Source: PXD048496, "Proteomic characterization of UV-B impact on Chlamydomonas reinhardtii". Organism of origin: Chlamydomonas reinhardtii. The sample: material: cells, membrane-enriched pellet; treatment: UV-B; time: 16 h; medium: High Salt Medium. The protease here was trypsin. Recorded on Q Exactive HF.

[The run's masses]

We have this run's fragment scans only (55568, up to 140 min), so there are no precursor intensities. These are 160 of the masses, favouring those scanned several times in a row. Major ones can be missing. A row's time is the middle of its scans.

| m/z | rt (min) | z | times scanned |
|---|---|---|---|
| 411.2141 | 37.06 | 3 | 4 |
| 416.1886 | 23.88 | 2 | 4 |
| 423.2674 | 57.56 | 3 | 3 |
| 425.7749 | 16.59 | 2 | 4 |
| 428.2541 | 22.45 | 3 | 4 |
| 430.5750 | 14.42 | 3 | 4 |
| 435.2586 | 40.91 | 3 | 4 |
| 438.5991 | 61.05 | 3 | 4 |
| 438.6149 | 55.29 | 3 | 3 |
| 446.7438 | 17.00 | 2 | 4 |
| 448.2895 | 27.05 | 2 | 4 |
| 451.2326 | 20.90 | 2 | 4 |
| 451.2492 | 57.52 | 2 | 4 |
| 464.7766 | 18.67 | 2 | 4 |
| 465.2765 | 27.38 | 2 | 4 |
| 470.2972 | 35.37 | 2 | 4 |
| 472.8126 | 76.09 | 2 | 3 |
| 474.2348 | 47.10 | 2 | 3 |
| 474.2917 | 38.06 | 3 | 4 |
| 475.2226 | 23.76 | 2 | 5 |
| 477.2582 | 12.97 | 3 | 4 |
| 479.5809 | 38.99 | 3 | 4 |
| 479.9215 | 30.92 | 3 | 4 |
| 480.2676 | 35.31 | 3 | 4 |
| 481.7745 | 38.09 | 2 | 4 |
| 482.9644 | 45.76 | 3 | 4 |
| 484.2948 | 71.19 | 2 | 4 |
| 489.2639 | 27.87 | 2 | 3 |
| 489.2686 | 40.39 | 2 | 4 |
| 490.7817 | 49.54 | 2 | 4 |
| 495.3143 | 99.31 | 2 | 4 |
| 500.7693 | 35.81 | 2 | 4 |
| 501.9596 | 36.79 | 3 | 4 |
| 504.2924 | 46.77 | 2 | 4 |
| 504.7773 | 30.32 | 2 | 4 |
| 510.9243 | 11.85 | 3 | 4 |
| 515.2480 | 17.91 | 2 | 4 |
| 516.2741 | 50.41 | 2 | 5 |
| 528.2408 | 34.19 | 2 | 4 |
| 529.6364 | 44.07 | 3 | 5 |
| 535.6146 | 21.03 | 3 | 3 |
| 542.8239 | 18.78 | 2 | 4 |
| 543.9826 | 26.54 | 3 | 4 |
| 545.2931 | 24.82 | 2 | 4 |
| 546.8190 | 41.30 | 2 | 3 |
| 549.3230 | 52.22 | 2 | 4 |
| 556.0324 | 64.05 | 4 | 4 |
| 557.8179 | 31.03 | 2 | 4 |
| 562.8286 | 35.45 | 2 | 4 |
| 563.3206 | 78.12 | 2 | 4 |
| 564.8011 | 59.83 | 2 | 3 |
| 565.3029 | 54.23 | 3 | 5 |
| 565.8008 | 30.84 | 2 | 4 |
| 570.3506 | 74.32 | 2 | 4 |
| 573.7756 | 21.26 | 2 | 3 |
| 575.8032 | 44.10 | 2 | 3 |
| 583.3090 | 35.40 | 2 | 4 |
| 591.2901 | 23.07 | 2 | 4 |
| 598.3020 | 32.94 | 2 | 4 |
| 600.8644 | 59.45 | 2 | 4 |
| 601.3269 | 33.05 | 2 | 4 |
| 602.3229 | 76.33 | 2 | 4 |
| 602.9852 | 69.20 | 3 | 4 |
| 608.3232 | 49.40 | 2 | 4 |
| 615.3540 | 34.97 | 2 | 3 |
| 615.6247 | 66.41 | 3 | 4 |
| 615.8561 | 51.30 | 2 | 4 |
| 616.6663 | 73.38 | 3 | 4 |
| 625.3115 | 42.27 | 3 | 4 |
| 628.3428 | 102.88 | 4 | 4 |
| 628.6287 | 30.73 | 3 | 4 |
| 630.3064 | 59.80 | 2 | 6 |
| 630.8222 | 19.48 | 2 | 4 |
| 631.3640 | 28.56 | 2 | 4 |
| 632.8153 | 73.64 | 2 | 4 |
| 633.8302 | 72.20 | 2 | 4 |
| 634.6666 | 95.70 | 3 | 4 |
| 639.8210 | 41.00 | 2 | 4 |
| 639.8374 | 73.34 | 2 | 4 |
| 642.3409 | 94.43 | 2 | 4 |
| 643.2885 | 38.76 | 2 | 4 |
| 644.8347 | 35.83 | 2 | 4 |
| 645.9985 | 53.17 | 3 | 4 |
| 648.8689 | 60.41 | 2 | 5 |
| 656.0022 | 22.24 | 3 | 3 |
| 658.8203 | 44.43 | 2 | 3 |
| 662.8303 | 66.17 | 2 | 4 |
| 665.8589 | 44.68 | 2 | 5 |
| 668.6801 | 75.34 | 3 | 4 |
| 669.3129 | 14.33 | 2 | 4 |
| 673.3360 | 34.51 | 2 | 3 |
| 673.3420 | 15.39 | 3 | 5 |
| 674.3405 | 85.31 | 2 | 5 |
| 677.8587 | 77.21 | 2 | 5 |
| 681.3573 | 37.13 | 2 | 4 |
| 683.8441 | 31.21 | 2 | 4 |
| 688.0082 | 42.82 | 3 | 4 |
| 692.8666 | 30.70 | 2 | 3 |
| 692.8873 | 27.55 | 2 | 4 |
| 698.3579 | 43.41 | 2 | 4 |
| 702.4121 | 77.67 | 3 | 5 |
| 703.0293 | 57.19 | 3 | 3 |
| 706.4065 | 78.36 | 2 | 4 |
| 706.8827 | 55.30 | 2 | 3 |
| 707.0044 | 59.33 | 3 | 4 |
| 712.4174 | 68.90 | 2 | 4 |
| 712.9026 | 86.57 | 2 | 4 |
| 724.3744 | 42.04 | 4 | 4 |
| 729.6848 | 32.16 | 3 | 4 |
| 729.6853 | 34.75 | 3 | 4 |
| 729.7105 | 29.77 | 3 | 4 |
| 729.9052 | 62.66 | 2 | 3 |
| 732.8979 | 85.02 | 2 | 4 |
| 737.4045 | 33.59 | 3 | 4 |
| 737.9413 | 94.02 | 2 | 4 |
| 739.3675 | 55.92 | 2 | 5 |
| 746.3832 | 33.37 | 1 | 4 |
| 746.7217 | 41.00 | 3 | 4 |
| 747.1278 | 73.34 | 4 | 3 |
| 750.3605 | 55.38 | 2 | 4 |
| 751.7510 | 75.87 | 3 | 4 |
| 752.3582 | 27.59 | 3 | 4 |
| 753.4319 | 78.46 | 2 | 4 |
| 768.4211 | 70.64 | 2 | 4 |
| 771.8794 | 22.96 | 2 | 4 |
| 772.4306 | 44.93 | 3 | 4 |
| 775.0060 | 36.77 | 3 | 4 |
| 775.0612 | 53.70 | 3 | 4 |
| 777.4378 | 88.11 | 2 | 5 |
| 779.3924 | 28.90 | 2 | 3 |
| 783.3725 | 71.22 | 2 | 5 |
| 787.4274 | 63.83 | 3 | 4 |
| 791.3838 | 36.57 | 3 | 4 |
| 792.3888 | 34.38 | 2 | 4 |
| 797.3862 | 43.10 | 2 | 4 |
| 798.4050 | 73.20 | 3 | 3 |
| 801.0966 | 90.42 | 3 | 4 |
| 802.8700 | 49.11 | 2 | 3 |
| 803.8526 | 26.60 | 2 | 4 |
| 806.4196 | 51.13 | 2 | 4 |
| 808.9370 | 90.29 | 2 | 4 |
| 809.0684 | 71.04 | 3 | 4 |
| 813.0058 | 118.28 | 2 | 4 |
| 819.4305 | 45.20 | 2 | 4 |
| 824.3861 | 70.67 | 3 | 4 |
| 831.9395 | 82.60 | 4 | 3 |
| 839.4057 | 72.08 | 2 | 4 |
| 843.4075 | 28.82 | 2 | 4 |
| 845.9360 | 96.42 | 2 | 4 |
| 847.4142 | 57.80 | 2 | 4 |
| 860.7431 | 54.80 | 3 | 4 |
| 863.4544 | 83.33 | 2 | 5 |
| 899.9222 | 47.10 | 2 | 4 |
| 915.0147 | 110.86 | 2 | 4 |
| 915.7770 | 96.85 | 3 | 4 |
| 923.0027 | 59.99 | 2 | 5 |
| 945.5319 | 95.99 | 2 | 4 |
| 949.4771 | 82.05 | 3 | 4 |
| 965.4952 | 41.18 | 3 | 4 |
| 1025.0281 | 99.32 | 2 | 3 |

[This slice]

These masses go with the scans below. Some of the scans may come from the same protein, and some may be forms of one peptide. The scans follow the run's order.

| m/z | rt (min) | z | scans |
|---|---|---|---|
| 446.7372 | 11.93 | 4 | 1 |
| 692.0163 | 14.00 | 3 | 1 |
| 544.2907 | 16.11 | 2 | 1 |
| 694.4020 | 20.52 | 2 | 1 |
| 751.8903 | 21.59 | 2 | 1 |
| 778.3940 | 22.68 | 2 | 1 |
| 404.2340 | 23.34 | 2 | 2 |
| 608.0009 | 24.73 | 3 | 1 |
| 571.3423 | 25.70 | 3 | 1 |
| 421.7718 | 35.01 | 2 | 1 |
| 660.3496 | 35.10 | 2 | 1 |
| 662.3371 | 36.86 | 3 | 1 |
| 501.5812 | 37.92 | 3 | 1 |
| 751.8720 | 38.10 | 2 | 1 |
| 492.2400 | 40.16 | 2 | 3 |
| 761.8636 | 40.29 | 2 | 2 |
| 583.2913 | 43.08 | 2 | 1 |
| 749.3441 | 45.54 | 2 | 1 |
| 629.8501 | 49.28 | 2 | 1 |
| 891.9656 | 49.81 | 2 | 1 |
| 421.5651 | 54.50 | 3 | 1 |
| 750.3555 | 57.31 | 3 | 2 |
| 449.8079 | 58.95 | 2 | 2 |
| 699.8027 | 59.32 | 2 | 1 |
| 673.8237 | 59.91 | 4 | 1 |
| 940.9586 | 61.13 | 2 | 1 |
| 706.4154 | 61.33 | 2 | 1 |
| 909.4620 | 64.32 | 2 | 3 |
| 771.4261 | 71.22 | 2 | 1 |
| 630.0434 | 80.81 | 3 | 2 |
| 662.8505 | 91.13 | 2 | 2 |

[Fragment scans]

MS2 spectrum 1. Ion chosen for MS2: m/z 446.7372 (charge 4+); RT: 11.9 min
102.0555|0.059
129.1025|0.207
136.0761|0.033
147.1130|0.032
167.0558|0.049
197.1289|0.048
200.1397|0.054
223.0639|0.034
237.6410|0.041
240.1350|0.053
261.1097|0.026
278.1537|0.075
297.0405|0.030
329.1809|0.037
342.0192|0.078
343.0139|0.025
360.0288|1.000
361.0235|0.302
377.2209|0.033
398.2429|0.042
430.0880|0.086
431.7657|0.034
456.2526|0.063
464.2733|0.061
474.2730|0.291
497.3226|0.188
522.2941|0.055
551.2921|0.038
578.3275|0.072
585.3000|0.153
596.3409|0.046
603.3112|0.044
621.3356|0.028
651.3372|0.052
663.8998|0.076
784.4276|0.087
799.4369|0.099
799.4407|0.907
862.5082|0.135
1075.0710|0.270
Annotation:
- immonium E, 102.0555
- y1-H2O, 129.1025
- y1, 147.1130
- b2, 200.1397
- y4(2+), 237.6410
- y2, 278.1537
- b3, 329.1809
- y3, 377.2209
- y8(2+), 464.2733
- y4, 474.2730
- y5-H2O, 585.3000
- y5, 603.3112
- y7, 799.4369
Putative peptide: AKEAGEEAAKPVEPVMK (confident, 99%)
Source protein: Heat shock protein 90C (HSP90C, Q66T67)

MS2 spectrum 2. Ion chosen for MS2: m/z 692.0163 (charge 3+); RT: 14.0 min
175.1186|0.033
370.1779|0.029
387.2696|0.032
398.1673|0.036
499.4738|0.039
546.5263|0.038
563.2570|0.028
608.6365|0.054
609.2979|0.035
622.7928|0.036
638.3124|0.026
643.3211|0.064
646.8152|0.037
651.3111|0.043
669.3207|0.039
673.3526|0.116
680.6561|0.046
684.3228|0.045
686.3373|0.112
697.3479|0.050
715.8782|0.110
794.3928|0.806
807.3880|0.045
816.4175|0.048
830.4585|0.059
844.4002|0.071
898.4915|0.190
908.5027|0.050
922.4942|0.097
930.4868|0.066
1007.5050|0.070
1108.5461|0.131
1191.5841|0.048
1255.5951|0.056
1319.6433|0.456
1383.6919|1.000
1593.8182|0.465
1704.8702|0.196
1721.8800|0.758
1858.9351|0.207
Annotation:
- y1, 175.1186
- y3, 387.2696
- b11(2+), 622.7928
- parent-NH3(3+), 686.3373
- y12(2+), 715.8782
- b8, 844.4002
- y13, 1593.8182
- y14-NH3, 1704.8702
- y14, 1721.8800
- y15, 1858.9351
Putative peptide: AGSHQYSIREDEAKDLVR (fairly confident, 90%)
Source protein: Heat shock protein 90C (HSP90C, Q66T67)

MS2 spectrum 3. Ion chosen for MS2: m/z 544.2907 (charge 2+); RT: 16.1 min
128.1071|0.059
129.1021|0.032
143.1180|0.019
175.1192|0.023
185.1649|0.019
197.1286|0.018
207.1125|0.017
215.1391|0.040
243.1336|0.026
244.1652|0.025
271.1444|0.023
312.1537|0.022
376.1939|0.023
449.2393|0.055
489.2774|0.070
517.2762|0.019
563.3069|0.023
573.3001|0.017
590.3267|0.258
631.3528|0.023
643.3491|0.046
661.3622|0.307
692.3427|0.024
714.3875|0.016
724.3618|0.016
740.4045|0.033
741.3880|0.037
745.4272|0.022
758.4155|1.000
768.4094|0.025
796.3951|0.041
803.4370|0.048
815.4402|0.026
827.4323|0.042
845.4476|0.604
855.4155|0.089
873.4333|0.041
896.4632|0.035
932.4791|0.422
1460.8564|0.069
Annotation:
- y1, 175.1192
- a2, 215.1391
- b2, 243.1336
- y3, 376.1939
- y4, 489.2774
- y7-H2O, 827.4323
- y7, 845.4476
Putative peptide: ELDLQLNSR (confident, 98%)
Source protein: NER endonuclease (UVS9, A0A0U2Q5E3)

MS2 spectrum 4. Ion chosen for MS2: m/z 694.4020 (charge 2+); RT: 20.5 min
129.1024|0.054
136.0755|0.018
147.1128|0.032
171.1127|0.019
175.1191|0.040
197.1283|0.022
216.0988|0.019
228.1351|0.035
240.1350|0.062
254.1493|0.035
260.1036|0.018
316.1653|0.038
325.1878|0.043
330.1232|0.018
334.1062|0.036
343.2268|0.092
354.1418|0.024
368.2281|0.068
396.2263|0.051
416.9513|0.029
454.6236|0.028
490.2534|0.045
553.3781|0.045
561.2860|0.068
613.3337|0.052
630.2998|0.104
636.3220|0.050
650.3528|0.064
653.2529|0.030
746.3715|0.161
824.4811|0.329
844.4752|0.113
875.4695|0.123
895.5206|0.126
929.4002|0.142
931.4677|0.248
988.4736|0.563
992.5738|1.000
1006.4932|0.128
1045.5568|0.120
Annotation:
- a1, 129.1024
- y1, 147.1128
- internal PV, 197.1283
- internal PAA, 240.1350
- b2, 254.1493
- b3, 325.1878
- a4, 368.2281
- b4, 396.2263
- y5, 553.3781
- y8, 824.4811
- y9, 895.5206
- y10, 992.5738
- b11, 1045.5568
Putative peptide: K[Formyl]PAAPAPSSPLPVK (leaning, 65%); alternatively [Formyl]-KPAAPAPSSPLPVK (doubtful, 10%)
Source protein: Uncharacterized protein (CHLRE_03g164000v5, A8IFN3), if the peptide is right

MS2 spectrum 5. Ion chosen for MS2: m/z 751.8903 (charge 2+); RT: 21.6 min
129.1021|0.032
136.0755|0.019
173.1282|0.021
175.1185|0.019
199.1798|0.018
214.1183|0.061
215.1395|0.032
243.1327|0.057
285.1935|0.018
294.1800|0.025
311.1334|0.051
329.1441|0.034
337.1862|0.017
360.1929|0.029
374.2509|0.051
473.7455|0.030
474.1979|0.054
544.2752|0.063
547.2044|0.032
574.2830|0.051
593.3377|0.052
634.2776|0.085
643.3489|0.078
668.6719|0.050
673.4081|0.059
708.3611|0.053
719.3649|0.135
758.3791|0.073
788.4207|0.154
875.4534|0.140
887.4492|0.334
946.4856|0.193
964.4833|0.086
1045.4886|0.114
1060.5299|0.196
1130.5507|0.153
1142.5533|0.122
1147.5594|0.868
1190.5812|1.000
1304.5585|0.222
Annotation:
- y1, 175.1185
- a2, 215.1395
- b2, 243.1327
- y3, 374.2509
- y9(2+), 473.7455
- y11(2+), 574.2830
- y6, 673.4081
- y7, 788.4207
- y8, 875.4534
- y9, 946.4856
- y10, 1060.5299
- y11-NH3, 1130.5507
- y11, 1147.5594
Putative peptide: ELISNASDALDKAR (fairly confident, 90%)
Source protein: Heat shock protein 90C (HSP90C, Q66T67)

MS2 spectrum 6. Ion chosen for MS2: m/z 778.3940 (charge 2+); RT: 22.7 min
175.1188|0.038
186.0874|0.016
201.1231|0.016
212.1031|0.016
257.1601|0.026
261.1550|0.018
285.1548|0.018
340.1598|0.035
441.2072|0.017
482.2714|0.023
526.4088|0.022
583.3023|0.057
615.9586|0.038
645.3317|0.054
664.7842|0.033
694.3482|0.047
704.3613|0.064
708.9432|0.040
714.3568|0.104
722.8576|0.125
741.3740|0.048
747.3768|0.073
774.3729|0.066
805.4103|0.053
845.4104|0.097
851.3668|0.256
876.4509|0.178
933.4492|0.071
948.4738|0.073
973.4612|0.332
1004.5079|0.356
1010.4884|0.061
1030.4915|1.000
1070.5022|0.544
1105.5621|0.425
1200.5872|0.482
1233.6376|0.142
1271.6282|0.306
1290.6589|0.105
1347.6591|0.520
Annotation:
- y1, 175.1188
- b3, 186.0874
- a4, 257.1601
- b4, 285.1548
- y7, 645.3317
- y17(2+), 714.3568
- y8, 774.3729
- y9, 845.4104
- y11, 973.4612
- y12, 1030.4915
- y14, 1200.5872
- y15, 1271.6282
Putative peptide: AGGVAGLGGAAEAGAEAAR (confident, 99%)
Source protein: Uncharacterized protein (CHLRE_13g578100v5, A0A2K3D060)

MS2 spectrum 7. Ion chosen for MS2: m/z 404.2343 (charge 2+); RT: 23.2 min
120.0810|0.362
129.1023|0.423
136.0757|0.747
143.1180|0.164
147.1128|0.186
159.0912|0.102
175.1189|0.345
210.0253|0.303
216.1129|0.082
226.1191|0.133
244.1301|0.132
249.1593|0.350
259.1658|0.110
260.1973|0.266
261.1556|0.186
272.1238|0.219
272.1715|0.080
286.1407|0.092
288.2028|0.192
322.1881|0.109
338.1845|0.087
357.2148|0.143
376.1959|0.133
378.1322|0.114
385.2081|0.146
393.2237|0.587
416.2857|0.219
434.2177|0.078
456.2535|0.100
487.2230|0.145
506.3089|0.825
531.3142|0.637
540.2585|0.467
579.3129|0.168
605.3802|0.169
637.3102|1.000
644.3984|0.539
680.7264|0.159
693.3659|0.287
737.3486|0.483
Annotation:
- y1-H2O, 129.1023
- immonium Y, 136.0757
- y1, 147.1128
- a2, 249.1593
- y2, 260.1973
- internal DGV, 272.1238
- internal LDG, 286.1407
- internal LDGV, 385.2081
- y4, 416.2857
- y5, 531.3142
- y6, 644.3984
Putative peptide: YLDGVIK (confident, 98%)
Source protein: Phosphofructokinase domain-containing protein (CHLRE_12g553250v5, A8IYM0)

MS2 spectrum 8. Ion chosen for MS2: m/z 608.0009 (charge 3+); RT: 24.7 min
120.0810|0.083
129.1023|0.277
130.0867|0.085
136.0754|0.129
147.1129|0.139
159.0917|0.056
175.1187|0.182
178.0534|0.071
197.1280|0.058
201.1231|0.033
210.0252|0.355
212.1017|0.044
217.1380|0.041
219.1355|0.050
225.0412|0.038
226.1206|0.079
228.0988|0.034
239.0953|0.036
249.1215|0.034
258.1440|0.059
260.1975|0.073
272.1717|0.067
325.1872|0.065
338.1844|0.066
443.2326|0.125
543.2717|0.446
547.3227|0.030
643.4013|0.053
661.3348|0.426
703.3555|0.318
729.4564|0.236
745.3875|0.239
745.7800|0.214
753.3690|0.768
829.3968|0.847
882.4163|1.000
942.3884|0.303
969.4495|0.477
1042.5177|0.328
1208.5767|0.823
Annotation:
- y1-H2O, 129.1023
- y1-NH3, 130.0867
- y1, 147.1129
- y2, 260.1975
- internal INP, 325.1872
- b11(2+), 661.3348
- y7, 729.4564
- b6, 745.3875
- b10, 1208.5767
Putative peptide: KIM[Oxidation]EINPNHDIIAGIK (fairly confident, 90%)
Source protein: Heat shock protein 90C (HSP90C, Q66T67)

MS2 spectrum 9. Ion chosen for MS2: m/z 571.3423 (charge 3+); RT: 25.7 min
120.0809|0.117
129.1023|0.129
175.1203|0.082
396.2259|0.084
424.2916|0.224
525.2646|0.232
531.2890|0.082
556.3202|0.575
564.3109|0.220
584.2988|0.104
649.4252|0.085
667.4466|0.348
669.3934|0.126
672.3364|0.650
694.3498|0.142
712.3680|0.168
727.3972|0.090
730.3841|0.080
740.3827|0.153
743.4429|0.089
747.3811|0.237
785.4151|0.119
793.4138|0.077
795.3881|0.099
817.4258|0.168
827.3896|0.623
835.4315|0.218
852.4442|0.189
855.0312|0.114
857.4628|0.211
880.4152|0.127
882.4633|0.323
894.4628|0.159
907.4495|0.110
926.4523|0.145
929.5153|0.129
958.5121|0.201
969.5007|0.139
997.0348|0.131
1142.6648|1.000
Annotation: -
Putative peptide: unknown

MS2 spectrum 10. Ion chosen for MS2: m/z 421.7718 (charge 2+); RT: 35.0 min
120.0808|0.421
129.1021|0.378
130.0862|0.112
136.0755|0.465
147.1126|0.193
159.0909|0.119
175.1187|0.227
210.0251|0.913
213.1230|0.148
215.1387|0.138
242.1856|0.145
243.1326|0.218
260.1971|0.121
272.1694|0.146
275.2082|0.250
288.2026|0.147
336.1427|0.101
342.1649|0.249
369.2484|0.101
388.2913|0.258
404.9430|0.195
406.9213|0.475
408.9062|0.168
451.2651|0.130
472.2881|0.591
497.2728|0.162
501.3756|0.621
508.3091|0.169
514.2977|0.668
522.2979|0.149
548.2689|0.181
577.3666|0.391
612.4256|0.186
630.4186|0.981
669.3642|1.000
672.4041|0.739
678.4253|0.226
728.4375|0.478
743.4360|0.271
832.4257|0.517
Annotation:
- y1-H2O, 129.1021
- y1-NH3, 130.0862
- y1, 147.1126
- b2, 213.1230
- y2-H2O, 242.1856
- y2, 260.1971
- y3, 388.2913
- y5, 630.4186
Putative peptide: [Acetyl]-GILEKIK (tentative, 45%); alternatively [Acetyl]-GIELKIK (doubtful, 25%)
Source protein: Uncharacterized protein (CHLRE_01g058886v5, A0A2K3E8F6), if the peptide is right

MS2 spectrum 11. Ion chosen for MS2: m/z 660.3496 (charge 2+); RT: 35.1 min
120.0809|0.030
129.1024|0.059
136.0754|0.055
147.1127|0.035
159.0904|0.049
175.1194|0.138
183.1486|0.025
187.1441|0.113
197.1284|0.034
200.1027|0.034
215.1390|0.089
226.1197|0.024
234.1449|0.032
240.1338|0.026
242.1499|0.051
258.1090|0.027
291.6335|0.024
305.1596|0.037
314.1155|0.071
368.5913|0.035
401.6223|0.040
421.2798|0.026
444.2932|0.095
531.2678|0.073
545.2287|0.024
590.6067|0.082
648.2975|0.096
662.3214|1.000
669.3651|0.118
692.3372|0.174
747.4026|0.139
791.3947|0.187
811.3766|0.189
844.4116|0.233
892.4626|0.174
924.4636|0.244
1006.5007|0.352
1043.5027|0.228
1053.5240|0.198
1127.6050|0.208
Annotation:
- y1-H2O, 129.1024
- y1, 147.1127
- immonium W, 159.0904
- a2, 187.1441
- b2-H2O, 197.1284
- b2, 215.1390
- y2, 234.1449
- y6, 692.3372
- y9, 1006.5007
Putative peptide: TLVNTVSNAWSK (confident, 99%)
Source protein: Uncharacterized protein (CHLRE_10g459950v5, A0A2K3DBT8)

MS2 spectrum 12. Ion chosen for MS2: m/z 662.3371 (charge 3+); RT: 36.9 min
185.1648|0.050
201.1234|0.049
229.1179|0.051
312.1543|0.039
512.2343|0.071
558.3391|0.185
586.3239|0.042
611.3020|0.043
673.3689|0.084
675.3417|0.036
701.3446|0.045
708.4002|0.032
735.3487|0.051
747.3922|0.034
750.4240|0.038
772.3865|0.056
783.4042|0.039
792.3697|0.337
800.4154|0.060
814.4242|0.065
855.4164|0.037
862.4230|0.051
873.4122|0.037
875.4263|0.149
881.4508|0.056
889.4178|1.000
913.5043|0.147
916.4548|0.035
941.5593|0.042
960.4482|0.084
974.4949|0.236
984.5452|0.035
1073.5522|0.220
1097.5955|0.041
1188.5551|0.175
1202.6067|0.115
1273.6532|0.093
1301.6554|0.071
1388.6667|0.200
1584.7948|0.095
Annotation:
- a2, 201.1234
- b2, 229.1179
- internal PVD, 312.1543
- internal PVDAE, 512.2343
- y4, 558.3391
- internal PVDAEV, 611.3020
- y5, 673.3689
- y7, 875.4263
- y8, 974.4949
- y9, 1073.5522
- y10, 1202.6067
- y11, 1273.6532
- y12, 1388.6667
- y14, 1584.7948
Putative peptide: VEATPVDAEVVSDDPWKK (fairly confident, 90%)
Source protein: Heat shock protein 90C (HSP90C, Q66T67)

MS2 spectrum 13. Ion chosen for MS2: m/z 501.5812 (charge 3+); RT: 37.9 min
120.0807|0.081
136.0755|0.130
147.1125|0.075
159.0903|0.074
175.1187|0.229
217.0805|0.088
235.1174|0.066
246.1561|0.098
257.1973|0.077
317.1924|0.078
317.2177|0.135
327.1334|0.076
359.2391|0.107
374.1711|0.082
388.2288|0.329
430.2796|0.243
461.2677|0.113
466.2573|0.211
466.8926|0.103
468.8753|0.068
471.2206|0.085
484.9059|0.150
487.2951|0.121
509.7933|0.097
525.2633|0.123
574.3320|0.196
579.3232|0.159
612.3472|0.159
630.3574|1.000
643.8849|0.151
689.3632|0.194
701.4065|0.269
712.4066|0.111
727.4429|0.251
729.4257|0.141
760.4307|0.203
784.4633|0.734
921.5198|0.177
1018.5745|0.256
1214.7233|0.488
Annotation:
- immonium Y, 136.0755
- y1, 175.1187
- y2, 246.1561
- y3, 317.1924
- y4, 388.2288
- y5, 487.2951
- y6, 574.3320
- y7, 689.3632
Putative peptide: TIYYMAADSVAAAR (confident, 99%)
Source protein: Heat shock protein 90C (HSP90C, Q66T67)

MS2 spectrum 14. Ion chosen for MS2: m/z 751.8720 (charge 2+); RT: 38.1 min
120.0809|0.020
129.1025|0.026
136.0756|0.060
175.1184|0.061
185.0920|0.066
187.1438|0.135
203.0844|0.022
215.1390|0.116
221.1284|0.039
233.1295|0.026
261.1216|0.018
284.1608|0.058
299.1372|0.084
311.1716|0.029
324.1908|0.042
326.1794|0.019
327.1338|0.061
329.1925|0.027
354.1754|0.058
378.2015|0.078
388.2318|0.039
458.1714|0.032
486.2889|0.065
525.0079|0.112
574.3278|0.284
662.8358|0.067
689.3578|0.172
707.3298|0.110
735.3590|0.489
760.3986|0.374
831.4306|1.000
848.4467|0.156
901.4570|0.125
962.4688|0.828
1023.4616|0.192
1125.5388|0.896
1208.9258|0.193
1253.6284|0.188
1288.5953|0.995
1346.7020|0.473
Same neutral mass as scan 13, in a different charge state and at about the same time. Shared peaks include scan 13's y1, y4, y6 and y7.
Annotation:
- immonium Y, 136.0756
- y1, 175.1184
- a2, 187.1438
- internal MA, 203.0844
- b2, 215.1390
- internal YY-CO, 299.1372
- internal YY, 327.1338
- b3, 378.2015
- y4, 388.2318
- internal YYM, 458.1714
- y6, 574.3278
- y7, 689.3578
- y8, 760.3986
- y9, 831.4306
- y10, 962.4688
- y11, 1125.5388
- y12, 1288.5953
Putative peptide: TIYYMAADSVAAAR (confident, 99%)
Source protein: Heat shock protein 90C (HSP90C, Q66T67)

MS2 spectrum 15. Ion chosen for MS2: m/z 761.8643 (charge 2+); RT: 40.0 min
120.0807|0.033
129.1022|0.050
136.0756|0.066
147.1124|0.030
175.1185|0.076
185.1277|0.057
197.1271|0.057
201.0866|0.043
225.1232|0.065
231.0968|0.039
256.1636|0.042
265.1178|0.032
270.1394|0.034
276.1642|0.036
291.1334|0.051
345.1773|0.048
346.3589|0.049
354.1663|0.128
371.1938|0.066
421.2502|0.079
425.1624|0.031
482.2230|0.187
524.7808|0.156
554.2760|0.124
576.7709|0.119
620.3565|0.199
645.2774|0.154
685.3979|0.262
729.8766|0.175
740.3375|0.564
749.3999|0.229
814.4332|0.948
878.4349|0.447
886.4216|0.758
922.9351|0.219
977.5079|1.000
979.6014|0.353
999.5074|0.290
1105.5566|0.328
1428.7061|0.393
Annotation:
- y1-H2O, 129.1022
- immonium Y, 136.0756
- y1, 147.1124
- a2, 197.1271
- b2, 225.1232
- b3, 354.1663
- internal LEQ, 371.1938
- b4, 482.2230
- y9-NH3(2+), 576.7709
- y5, 620.3565
- b5, 645.2774
- y6-CH4SO, 685.3979
- y6, 749.3999
- y7, 878.4349
- y8-CH4SO, 977.5079
- y9-CH4SO, 1105.5566
Putative peptide: [Gln->pyro-Glu]-QLEQYEEAVM[Oxidation]RK (confident, 99%)
Source protein: Uncharacterized protein (CHLRE_01g000850v5, A8JD41)

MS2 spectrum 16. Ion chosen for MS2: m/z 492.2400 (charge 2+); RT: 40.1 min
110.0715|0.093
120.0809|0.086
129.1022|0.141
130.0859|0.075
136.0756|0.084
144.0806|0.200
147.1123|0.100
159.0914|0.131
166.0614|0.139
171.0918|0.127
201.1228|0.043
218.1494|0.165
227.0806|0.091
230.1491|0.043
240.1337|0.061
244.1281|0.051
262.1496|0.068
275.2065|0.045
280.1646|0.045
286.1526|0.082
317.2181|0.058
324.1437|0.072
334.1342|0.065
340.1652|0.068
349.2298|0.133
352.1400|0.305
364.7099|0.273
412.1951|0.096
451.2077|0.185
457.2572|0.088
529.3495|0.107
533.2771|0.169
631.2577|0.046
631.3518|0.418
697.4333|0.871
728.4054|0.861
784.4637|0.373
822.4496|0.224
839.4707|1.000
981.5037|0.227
Annotation:
- immonium H, 110.0715
- y1-H2O, 129.1022
- y1-NH3, 130.0859
- y1, 147.1123
- immonium W, 159.0914
- b1, 166.0614
- y2-NH3, 201.1228
- y2, 218.1494
- a2, 324.1437
- b2, 352.1400
- b3, 451.2077
Putative peptide: [Formyl]-HWVWEAK (fairly confident, 90%)
Source protein: Heat shock protein 90C (HSP90C, Q66T67)

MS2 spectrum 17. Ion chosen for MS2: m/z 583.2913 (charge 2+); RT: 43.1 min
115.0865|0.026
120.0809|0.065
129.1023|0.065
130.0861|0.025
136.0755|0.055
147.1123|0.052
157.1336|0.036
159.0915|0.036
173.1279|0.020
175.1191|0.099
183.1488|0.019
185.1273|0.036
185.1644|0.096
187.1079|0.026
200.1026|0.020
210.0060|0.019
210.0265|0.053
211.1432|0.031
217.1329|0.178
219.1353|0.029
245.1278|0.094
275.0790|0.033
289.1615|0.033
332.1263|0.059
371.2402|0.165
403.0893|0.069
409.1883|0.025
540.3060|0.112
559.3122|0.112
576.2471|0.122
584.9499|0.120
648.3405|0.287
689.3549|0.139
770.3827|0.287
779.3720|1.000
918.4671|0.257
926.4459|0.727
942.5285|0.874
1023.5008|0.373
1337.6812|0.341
Annotation:
- a2, 115.0865
- immonium F, 120.0809
- y1-H2O, 129.1023
- y1-NH3, 130.0861
- y1, 147.1123
- internal PF-CO, 217.1329
- internal PF, 245.1278
- internal MEA, 332.1263
- internal PFMEA, 576.2471
- y6, 648.3405
- y7, 779.3720
- y8, 926.4459
- y9, 1023.5008
Putative peptide: AAPFMEAMVAK (confident, 99%)
Source protein: Heat shock protein 90C (HSP90C, Q66T67)

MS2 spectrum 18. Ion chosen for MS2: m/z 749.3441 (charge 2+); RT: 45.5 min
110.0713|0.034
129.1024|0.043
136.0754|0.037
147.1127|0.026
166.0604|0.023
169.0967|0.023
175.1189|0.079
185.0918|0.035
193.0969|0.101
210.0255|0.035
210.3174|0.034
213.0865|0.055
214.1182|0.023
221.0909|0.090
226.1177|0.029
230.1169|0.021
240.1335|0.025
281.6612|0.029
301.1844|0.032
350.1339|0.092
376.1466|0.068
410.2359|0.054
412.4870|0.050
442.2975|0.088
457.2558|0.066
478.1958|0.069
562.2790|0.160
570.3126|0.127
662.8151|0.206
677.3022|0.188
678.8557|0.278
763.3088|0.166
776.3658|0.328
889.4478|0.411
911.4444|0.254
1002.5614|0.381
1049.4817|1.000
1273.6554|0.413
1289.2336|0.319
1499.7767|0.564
Annotation:
- immonium Y, 136.0754
- y1, 175.1189
- a2, 193.0969
- b2, 221.0909
- b3, 350.1339
- y4, 562.2790
- y5, 677.3022
- y6, 776.3658
- y7, 889.4478
- y8, 1049.4817
Putative peptide: GYEVC[Carbamidomethyl]IVDNLC[Carbamidomethyl]R (confident, 99%)
Source protein: UDP-sulfoquinovose synthase (SQD1, Q763T6)

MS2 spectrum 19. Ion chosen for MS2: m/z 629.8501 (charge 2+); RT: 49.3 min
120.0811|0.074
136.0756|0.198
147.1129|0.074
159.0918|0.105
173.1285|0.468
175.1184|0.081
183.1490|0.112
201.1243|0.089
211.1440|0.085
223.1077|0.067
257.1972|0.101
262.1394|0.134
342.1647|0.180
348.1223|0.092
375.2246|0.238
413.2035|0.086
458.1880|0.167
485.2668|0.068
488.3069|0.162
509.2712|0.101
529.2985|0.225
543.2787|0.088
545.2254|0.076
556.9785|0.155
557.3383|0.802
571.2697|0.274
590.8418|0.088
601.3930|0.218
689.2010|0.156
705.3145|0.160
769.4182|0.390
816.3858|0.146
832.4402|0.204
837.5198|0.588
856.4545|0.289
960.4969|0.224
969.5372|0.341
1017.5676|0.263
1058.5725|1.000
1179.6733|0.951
Annotation:
- y1, 147.1129
- a2, 173.1285
- b2, 201.1243
- y2, 262.1394
- y3, 375.2246
- internal IDND, 458.1880
- y4, 488.3069
- b5, 545.2254
- y5, 601.3930
- y9, 1058.5725
Putative peptide: SIDNDILLIDK (leaning, 65%); alternatively SIDNDILIIDK (doubtful, 30%)
Source protein: Phosphofructokinase domain-containing protein (CHLRE_12g553250v5, A8IYM0)

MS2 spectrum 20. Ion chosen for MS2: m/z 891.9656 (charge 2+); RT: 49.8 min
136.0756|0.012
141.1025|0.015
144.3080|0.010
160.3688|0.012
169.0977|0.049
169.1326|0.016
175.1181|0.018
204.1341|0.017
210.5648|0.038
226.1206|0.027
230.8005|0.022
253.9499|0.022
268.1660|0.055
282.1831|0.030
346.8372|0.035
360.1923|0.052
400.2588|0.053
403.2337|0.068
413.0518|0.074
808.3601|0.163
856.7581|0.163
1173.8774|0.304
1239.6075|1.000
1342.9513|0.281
Annotation:
- immonium Y, 136.0756
- a2, 141.1025
- b2, 169.0977
- y1, 175.1181
- b3, 268.1660
- internal PVY, 360.1923
- y7, 808.3601
- y11, 1239.6075
Putative peptide: APVYIGFVKEEGFGNR (fairly confident, 90%)
Source protein: Uncharacterized protein (CHLRE_03g164000v5, A8IFN3)

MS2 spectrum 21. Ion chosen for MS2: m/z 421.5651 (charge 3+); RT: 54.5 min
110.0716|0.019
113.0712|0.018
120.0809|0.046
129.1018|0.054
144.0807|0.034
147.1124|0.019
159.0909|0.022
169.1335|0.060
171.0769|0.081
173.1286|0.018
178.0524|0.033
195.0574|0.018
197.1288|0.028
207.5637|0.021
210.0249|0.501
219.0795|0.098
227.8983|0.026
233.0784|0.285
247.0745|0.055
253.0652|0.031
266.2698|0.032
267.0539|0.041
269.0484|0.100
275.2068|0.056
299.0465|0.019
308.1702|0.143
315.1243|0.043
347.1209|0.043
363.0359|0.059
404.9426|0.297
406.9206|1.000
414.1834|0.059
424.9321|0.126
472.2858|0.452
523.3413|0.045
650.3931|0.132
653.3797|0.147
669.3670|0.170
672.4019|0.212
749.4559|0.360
Annotation:
- immonium F, 120.0809
- y1-H2O, 129.1018
- y1, 147.1124
- a2, 219.0795
- b2, 247.0745
- y2, 275.2068
- y5, 650.3931
- y6, 749.4559
Putative peptide: DMAPVVDFLKK (confident, 99%)
Source protein: Heat shock protein 90C (HSP90C, Q66T67)

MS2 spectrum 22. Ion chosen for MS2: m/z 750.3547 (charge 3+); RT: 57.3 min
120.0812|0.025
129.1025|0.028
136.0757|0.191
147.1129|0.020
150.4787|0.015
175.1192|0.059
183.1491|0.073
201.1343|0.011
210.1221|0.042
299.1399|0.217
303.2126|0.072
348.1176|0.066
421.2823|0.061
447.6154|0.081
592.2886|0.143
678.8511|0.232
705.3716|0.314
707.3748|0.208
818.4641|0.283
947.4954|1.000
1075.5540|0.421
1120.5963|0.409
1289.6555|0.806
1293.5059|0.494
Annotation:
- immonium Y, 136.0757
- y1, 175.1192
- a2, 299.1399
- y2, 303.2126
- y4, 592.2886
- y5, 705.3716
- y6, 818.4641
- y7, 947.4954
- y10, 1289.6555
Putative peptide: YYGGNEYIDQVELLC[Carbamidomethyl]EKR (fairly confident, 90%)
Source protein: Serine hydroxymethyltransferase (CHLRE_09g411900v5, A8J4R9)

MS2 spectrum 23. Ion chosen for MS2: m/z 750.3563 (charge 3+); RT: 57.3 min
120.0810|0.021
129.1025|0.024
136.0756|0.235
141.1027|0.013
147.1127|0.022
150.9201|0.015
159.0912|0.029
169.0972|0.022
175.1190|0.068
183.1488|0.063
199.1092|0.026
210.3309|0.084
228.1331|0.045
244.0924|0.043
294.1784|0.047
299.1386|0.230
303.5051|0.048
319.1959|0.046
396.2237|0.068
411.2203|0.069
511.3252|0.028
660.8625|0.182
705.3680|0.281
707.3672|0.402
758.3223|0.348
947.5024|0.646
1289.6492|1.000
The same precursor as scan 22 and at about the same time. Recurring here: scan 22's y1, y5, y7 and y10.
Annotation:
- immonium Y, 136.0756
- y1, 175.1190
- internal QV, 228.1331
- internal NE, 244.0924
- a2, 299.1386
- y5, 705.3680
- y7, 947.5024
- y10, 1289.6492
Putative peptide: YYGGNEYIDQVELLC[Carbamidomethyl]EKR (tentative, 60%)
Source protein: Serine hydroxymethyltransferase (CHLRE_09g411900v5, A8J4R9), if the peptide is right

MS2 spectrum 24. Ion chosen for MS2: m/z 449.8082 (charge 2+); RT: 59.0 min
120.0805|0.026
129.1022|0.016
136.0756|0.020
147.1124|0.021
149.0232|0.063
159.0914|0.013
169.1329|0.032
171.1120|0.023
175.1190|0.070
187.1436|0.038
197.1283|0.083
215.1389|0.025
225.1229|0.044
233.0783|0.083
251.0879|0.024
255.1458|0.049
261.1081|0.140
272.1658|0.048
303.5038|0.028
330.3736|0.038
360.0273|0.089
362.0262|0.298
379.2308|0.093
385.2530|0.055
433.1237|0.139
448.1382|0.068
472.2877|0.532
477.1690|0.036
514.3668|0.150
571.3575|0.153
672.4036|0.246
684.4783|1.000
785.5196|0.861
Annotation:
- internal GL, 171.1120
- y1, 175.1190
- a2, 187.1436
- b2-H2O, 197.1283
- b2, 215.1389
- b3, 272.1658
- y4, 514.3668
- y6, 684.4783
- y7, 785.5196
Putative peptide: ITGLLLLR (confident, 99%)
Source protein: Uncharacterized protein (CHLRE_13g578100v5, A0A2K3D060)

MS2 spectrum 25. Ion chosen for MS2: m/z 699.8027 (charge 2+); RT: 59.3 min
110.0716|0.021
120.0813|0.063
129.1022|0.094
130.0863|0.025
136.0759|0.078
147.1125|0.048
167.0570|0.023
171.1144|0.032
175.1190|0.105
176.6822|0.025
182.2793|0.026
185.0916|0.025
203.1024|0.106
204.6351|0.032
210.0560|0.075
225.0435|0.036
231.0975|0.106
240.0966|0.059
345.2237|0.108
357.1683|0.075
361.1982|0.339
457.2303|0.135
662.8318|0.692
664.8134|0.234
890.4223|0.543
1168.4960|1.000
Annotation:
- immonium Y, 136.0759
- y1, 175.1190
- a2, 203.1024
- b2, 231.0975
- y2, 361.1982
- y6, 890.4223
- y8, 1168.4960
Putative peptide: TEYDEVWDWR (fairly confident, 90%)
Source protein: Heat shock protein 90C (HSP90C, Q66T67)

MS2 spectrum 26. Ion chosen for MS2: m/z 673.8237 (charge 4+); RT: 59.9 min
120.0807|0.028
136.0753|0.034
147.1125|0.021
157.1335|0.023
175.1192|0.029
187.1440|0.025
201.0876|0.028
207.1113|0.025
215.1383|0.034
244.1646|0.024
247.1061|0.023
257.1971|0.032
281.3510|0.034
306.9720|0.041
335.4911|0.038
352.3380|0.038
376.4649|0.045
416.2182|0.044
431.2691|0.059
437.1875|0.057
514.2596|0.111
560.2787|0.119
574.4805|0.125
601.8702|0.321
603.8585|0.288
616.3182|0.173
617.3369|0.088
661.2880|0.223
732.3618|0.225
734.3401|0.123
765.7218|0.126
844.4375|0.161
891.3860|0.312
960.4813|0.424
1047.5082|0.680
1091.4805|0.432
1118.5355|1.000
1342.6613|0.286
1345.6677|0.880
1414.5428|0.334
Annotation:
- b2-NH3(2+), 120.0807
- y1, 175.1192
- internal EA, 201.0876
- y7(2+), 416.2182
- y3, 431.2691
- b7-H2O(2+), 437.1875
- b4, 514.2596
- y11(2+), 616.3182
- y5, 617.3369
- b5, 661.2880
- y6, 732.3618
- b7, 891.3860
- y8, 960.4813
- y9, 1047.5082
- b9, 1091.4805
- y10, 1118.5355
- y12-NH3, 1342.6613
Putative peptide: RVEEM[Oxidation]TEAELEQLASEVDADKQR (confident, 99%)
Source protein: Uncharacterized protein (CHLRE_01g000850v5, A8JD41)

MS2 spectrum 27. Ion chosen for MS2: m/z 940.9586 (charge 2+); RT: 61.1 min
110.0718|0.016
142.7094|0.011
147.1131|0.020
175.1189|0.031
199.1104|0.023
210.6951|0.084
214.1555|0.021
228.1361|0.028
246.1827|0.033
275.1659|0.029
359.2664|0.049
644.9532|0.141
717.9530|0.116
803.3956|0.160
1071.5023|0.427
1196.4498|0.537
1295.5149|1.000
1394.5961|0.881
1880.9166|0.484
Annotation:
- immonium H, 110.0718
- y1, 147.1131
- internal VQ, 228.1361
- y2, 246.1827
- y3, 359.2664
- b11, 1196.4498
- b12, 1295.5149
- b13, 1394.5961
- parent, 1880.9166
Putative peptide: C[Pyro-carbamidomethyl]GLSHGLEDEDVVQIVK (doubtful, 30%)
Source protein: Uncharacterized protein (CHLRE_01g058886v5, A0A2K3E8F6), if the peptide is right

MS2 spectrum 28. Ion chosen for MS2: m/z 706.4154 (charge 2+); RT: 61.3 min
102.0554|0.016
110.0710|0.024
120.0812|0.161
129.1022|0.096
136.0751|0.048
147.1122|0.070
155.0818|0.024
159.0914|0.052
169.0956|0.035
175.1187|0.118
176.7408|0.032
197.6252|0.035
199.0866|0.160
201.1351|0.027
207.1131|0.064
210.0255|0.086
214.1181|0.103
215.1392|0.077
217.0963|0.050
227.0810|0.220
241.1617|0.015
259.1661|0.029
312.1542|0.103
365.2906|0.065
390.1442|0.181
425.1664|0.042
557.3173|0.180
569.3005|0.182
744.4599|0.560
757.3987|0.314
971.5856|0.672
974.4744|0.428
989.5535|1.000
Annotation:
- y1-H2O, 129.1022
- y1, 147.1122
- b3, 214.1181
- b6, 569.3005
- y8, 744.4599
- y10, 971.5856
Putative peptide: AAALNQVVSGVLAAK (fairly confident, 90%)
Source protein: Uncharacterized protein (CHLRE_06g300650v5, A0A2K3DQY4)

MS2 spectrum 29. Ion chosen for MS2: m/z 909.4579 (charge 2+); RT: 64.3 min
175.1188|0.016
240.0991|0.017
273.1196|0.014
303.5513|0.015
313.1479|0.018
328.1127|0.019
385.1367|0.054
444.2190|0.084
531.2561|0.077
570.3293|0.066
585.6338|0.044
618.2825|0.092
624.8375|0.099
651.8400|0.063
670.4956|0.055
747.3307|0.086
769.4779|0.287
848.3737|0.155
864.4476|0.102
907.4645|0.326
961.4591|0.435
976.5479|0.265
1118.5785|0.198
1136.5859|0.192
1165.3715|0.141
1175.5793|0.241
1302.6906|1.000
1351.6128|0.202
Annotation: -
Putative peptide: unidentified

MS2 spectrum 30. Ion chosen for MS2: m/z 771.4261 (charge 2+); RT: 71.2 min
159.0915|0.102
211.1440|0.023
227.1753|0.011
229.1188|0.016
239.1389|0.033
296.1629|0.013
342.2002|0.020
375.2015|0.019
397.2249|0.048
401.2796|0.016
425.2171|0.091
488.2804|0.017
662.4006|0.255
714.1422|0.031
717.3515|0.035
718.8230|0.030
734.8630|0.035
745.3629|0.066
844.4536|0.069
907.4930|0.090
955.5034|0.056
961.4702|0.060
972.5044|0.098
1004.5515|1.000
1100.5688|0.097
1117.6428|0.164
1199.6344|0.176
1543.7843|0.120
Annotation:
- b2, 229.1188
- b3, 342.2002
- y3, 375.2015
- y4, 488.2804
- y7, 844.4536
- b8-NH3, 907.4930
- y8-NH3, 955.5034
- y8, 972.5044
- y9, 1100.5688
- y10, 1199.6344
Putative peptide: LDIVQQLNEIEAR picked at isotope +1 (fairly confident, 90%)
Source protein: Uncharacterized protein (CHLRE_13g578100v5, A0A2K3D060)

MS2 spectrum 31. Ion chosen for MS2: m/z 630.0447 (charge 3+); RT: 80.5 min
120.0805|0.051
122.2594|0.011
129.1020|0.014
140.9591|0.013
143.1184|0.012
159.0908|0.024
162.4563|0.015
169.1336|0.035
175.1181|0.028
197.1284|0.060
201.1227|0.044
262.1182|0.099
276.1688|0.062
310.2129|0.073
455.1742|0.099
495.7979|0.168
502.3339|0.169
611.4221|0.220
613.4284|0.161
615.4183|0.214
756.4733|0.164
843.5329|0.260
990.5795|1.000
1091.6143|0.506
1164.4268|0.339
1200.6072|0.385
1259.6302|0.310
Annotation: -
Putative peptide: no peptide assigned

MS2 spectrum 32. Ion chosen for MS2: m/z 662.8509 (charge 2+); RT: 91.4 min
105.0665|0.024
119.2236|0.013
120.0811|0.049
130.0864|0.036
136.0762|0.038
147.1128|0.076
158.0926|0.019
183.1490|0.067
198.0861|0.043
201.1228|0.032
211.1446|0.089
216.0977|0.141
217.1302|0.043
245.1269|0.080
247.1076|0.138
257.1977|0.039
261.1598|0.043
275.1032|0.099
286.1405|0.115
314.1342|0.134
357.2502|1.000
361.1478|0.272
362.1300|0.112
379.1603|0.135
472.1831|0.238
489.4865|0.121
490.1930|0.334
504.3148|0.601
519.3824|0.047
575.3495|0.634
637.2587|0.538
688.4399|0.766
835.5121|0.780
Annotation:
- immonium F, 120.0811
- y1-NH3, 130.0864
- immonium Y, 136.0762
- y1, 147.1128
- internal PI-CO, 183.1490
- internal SQ-H2O, 198.0861
- internal PI, 211.1446
- internal SQ, 216.0977
- internal FP, 245.1269
- a2, 247.1076
- internal FI, 261.1598
- b2, 275.1032
- y3, 357.2502
- internal YSQ-H2O, 361.1478
- b3, 362.1300
- internal YSQ, 379.1603
- b4-H2O, 472.1831
- b4, 490.1930
- y4, 504.3148
- y5, 575.3495
- b5, 637.2587
- y6, 688.4399
- y7, 835.5121
Putative peptide: [Gln->pyro-Glu]-QYSQFIAFPIK (confident, 99%)
Source protein: Heat shock protein 90C (HSP90C, Q66T67)

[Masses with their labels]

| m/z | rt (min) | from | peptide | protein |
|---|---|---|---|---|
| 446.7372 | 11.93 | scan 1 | AKEAGEEAAKPVEPVMK | HSP90C |
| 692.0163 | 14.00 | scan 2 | AGSHQYSIREDEAKDLVR | HSP90C |
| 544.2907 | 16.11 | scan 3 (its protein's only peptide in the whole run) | ELDLQLNSR | UVS9 (rests on one peptide) |
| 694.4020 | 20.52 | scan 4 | K[Formyl]PAAPAPSSPLPVK (uncertain) | Uncharacterized protein (A8IFN3), if the peptide is right |
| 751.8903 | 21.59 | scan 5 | ELISNASDALDKAR | HSP90C |
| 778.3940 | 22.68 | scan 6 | AGGVAGLGGAAEAGAEAAR | Uncharacterized protein (A0A2K3D060) |
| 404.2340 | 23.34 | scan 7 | YLDGVIK | Phosphofructokinase domain-containing protein (A8IYM0) |
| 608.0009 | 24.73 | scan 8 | KIM[Oxidation]EINPNHDIIAGIK | HSP90C |
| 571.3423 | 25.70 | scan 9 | unknown | - |
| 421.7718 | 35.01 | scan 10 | [Acetyl]-GILEKIK (only a guess) | Uncharacterized protein (A0A2K3E8F6), if the peptide is right |
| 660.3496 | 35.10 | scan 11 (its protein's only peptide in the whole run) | TLVNTVSNAWSK | Uncharacterized protein (A0A2K3DBT8) (rests on one peptide) |
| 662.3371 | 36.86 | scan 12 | VEATPVDAEVVSDDPWKK | HSP90C |
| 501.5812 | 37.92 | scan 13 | TIYYMAADSVAAAR | HSP90C |
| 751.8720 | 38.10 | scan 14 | TIYYMAADSVAAAR | HSP90C |
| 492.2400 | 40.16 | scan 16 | [Formyl]-HWVWEAK | HSP90C |
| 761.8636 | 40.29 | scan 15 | [Gln->pyro-Glu]-QLEQYEEAVM[Oxidation]RK | Uncharacterized protein (A8JD41) |
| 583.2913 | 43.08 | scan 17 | AAPFMEAMVAK | HSP90C |
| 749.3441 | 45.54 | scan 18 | GYEVC[Carbamidomethyl]IVDNLC[Carbamidomethyl]R | SQD1 |
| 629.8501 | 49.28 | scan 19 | SIDNDILLIDK (I or L uncertain) | Phosphofructokinase domain-containing protein (A8IYM0) |
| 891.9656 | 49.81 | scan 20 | APVYIGFVKEEGFGNR | Uncharacterized protein (A8IFN3) |
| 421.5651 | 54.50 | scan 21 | DMAPVVDFLKK | HSP90C |
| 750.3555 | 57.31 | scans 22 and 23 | YYGGNEYIDQVELLC[Carbamidomethyl]EKR | Serine hydroxymethyltransferase (A8J4R9) |
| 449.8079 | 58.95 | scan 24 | ITGLLLLR | Uncharacterized protein (A0A2K3D060) |
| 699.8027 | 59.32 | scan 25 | TEYDEVWDWR | HSP90C |
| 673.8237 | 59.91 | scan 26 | RVEEM[Oxidation]TEAELEQLASEVDADKQR | Uncharacterized protein (A8JD41) |
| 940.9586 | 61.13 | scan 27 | C[Pyro-carbamidomethyl]GLSHGLEDEDVVQIVK (only a guess) | Uncharacterized protein (A0A2K3E8F6), if the peptide is right |
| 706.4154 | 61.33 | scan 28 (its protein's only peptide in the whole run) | AAALNQVVSGVLAAK | Uncharacterized protein (A0A2K3DQY4) (rests on one peptide) |
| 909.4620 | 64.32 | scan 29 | unknown | - |
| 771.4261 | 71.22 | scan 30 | LDIVQQLNEIEAR picked at isotope +1 | Uncharacterized protein (A0A2K3D060) |
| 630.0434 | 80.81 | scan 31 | unknown | - |
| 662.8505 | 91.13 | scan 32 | [Gln->pyro-Glu]-QYSQFIAFPIK | HSP90C |

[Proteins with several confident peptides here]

- Scans 1, 2, 5, 8, 12, 13, 14, 16, 17, 21, 25 and 32: 11 peptides of Heat shock protein 90C (HSP90C, Q66T67). These scans cover residues 110-123, 223-247, 274-284, 312-338, 543-567, 626-636, 691-706 and 791-808 of its 810 residues.
- Scans 6, 24 and 30: 3 peptides of Uncharacterized protein (CHLRE_13g578100v5, A0A2K3D060). These scans cover residues 684-696, 1200-1207 and 1345-1363 of its 2279 residues.
- Scans 7 and 19: 2 peptides of Phosphofructokinase domain-containing protein (CHLRE_12g553250v5, A8IYM0). These scans cover residues 284-294 and 368-374 of its 512 residues.
- Scans 15 and 26: 2 peptides of Uncharacterized protein (CHLRE_01g000850v5, A8JD41). These scans cover residues 143-177 of its 190 residues.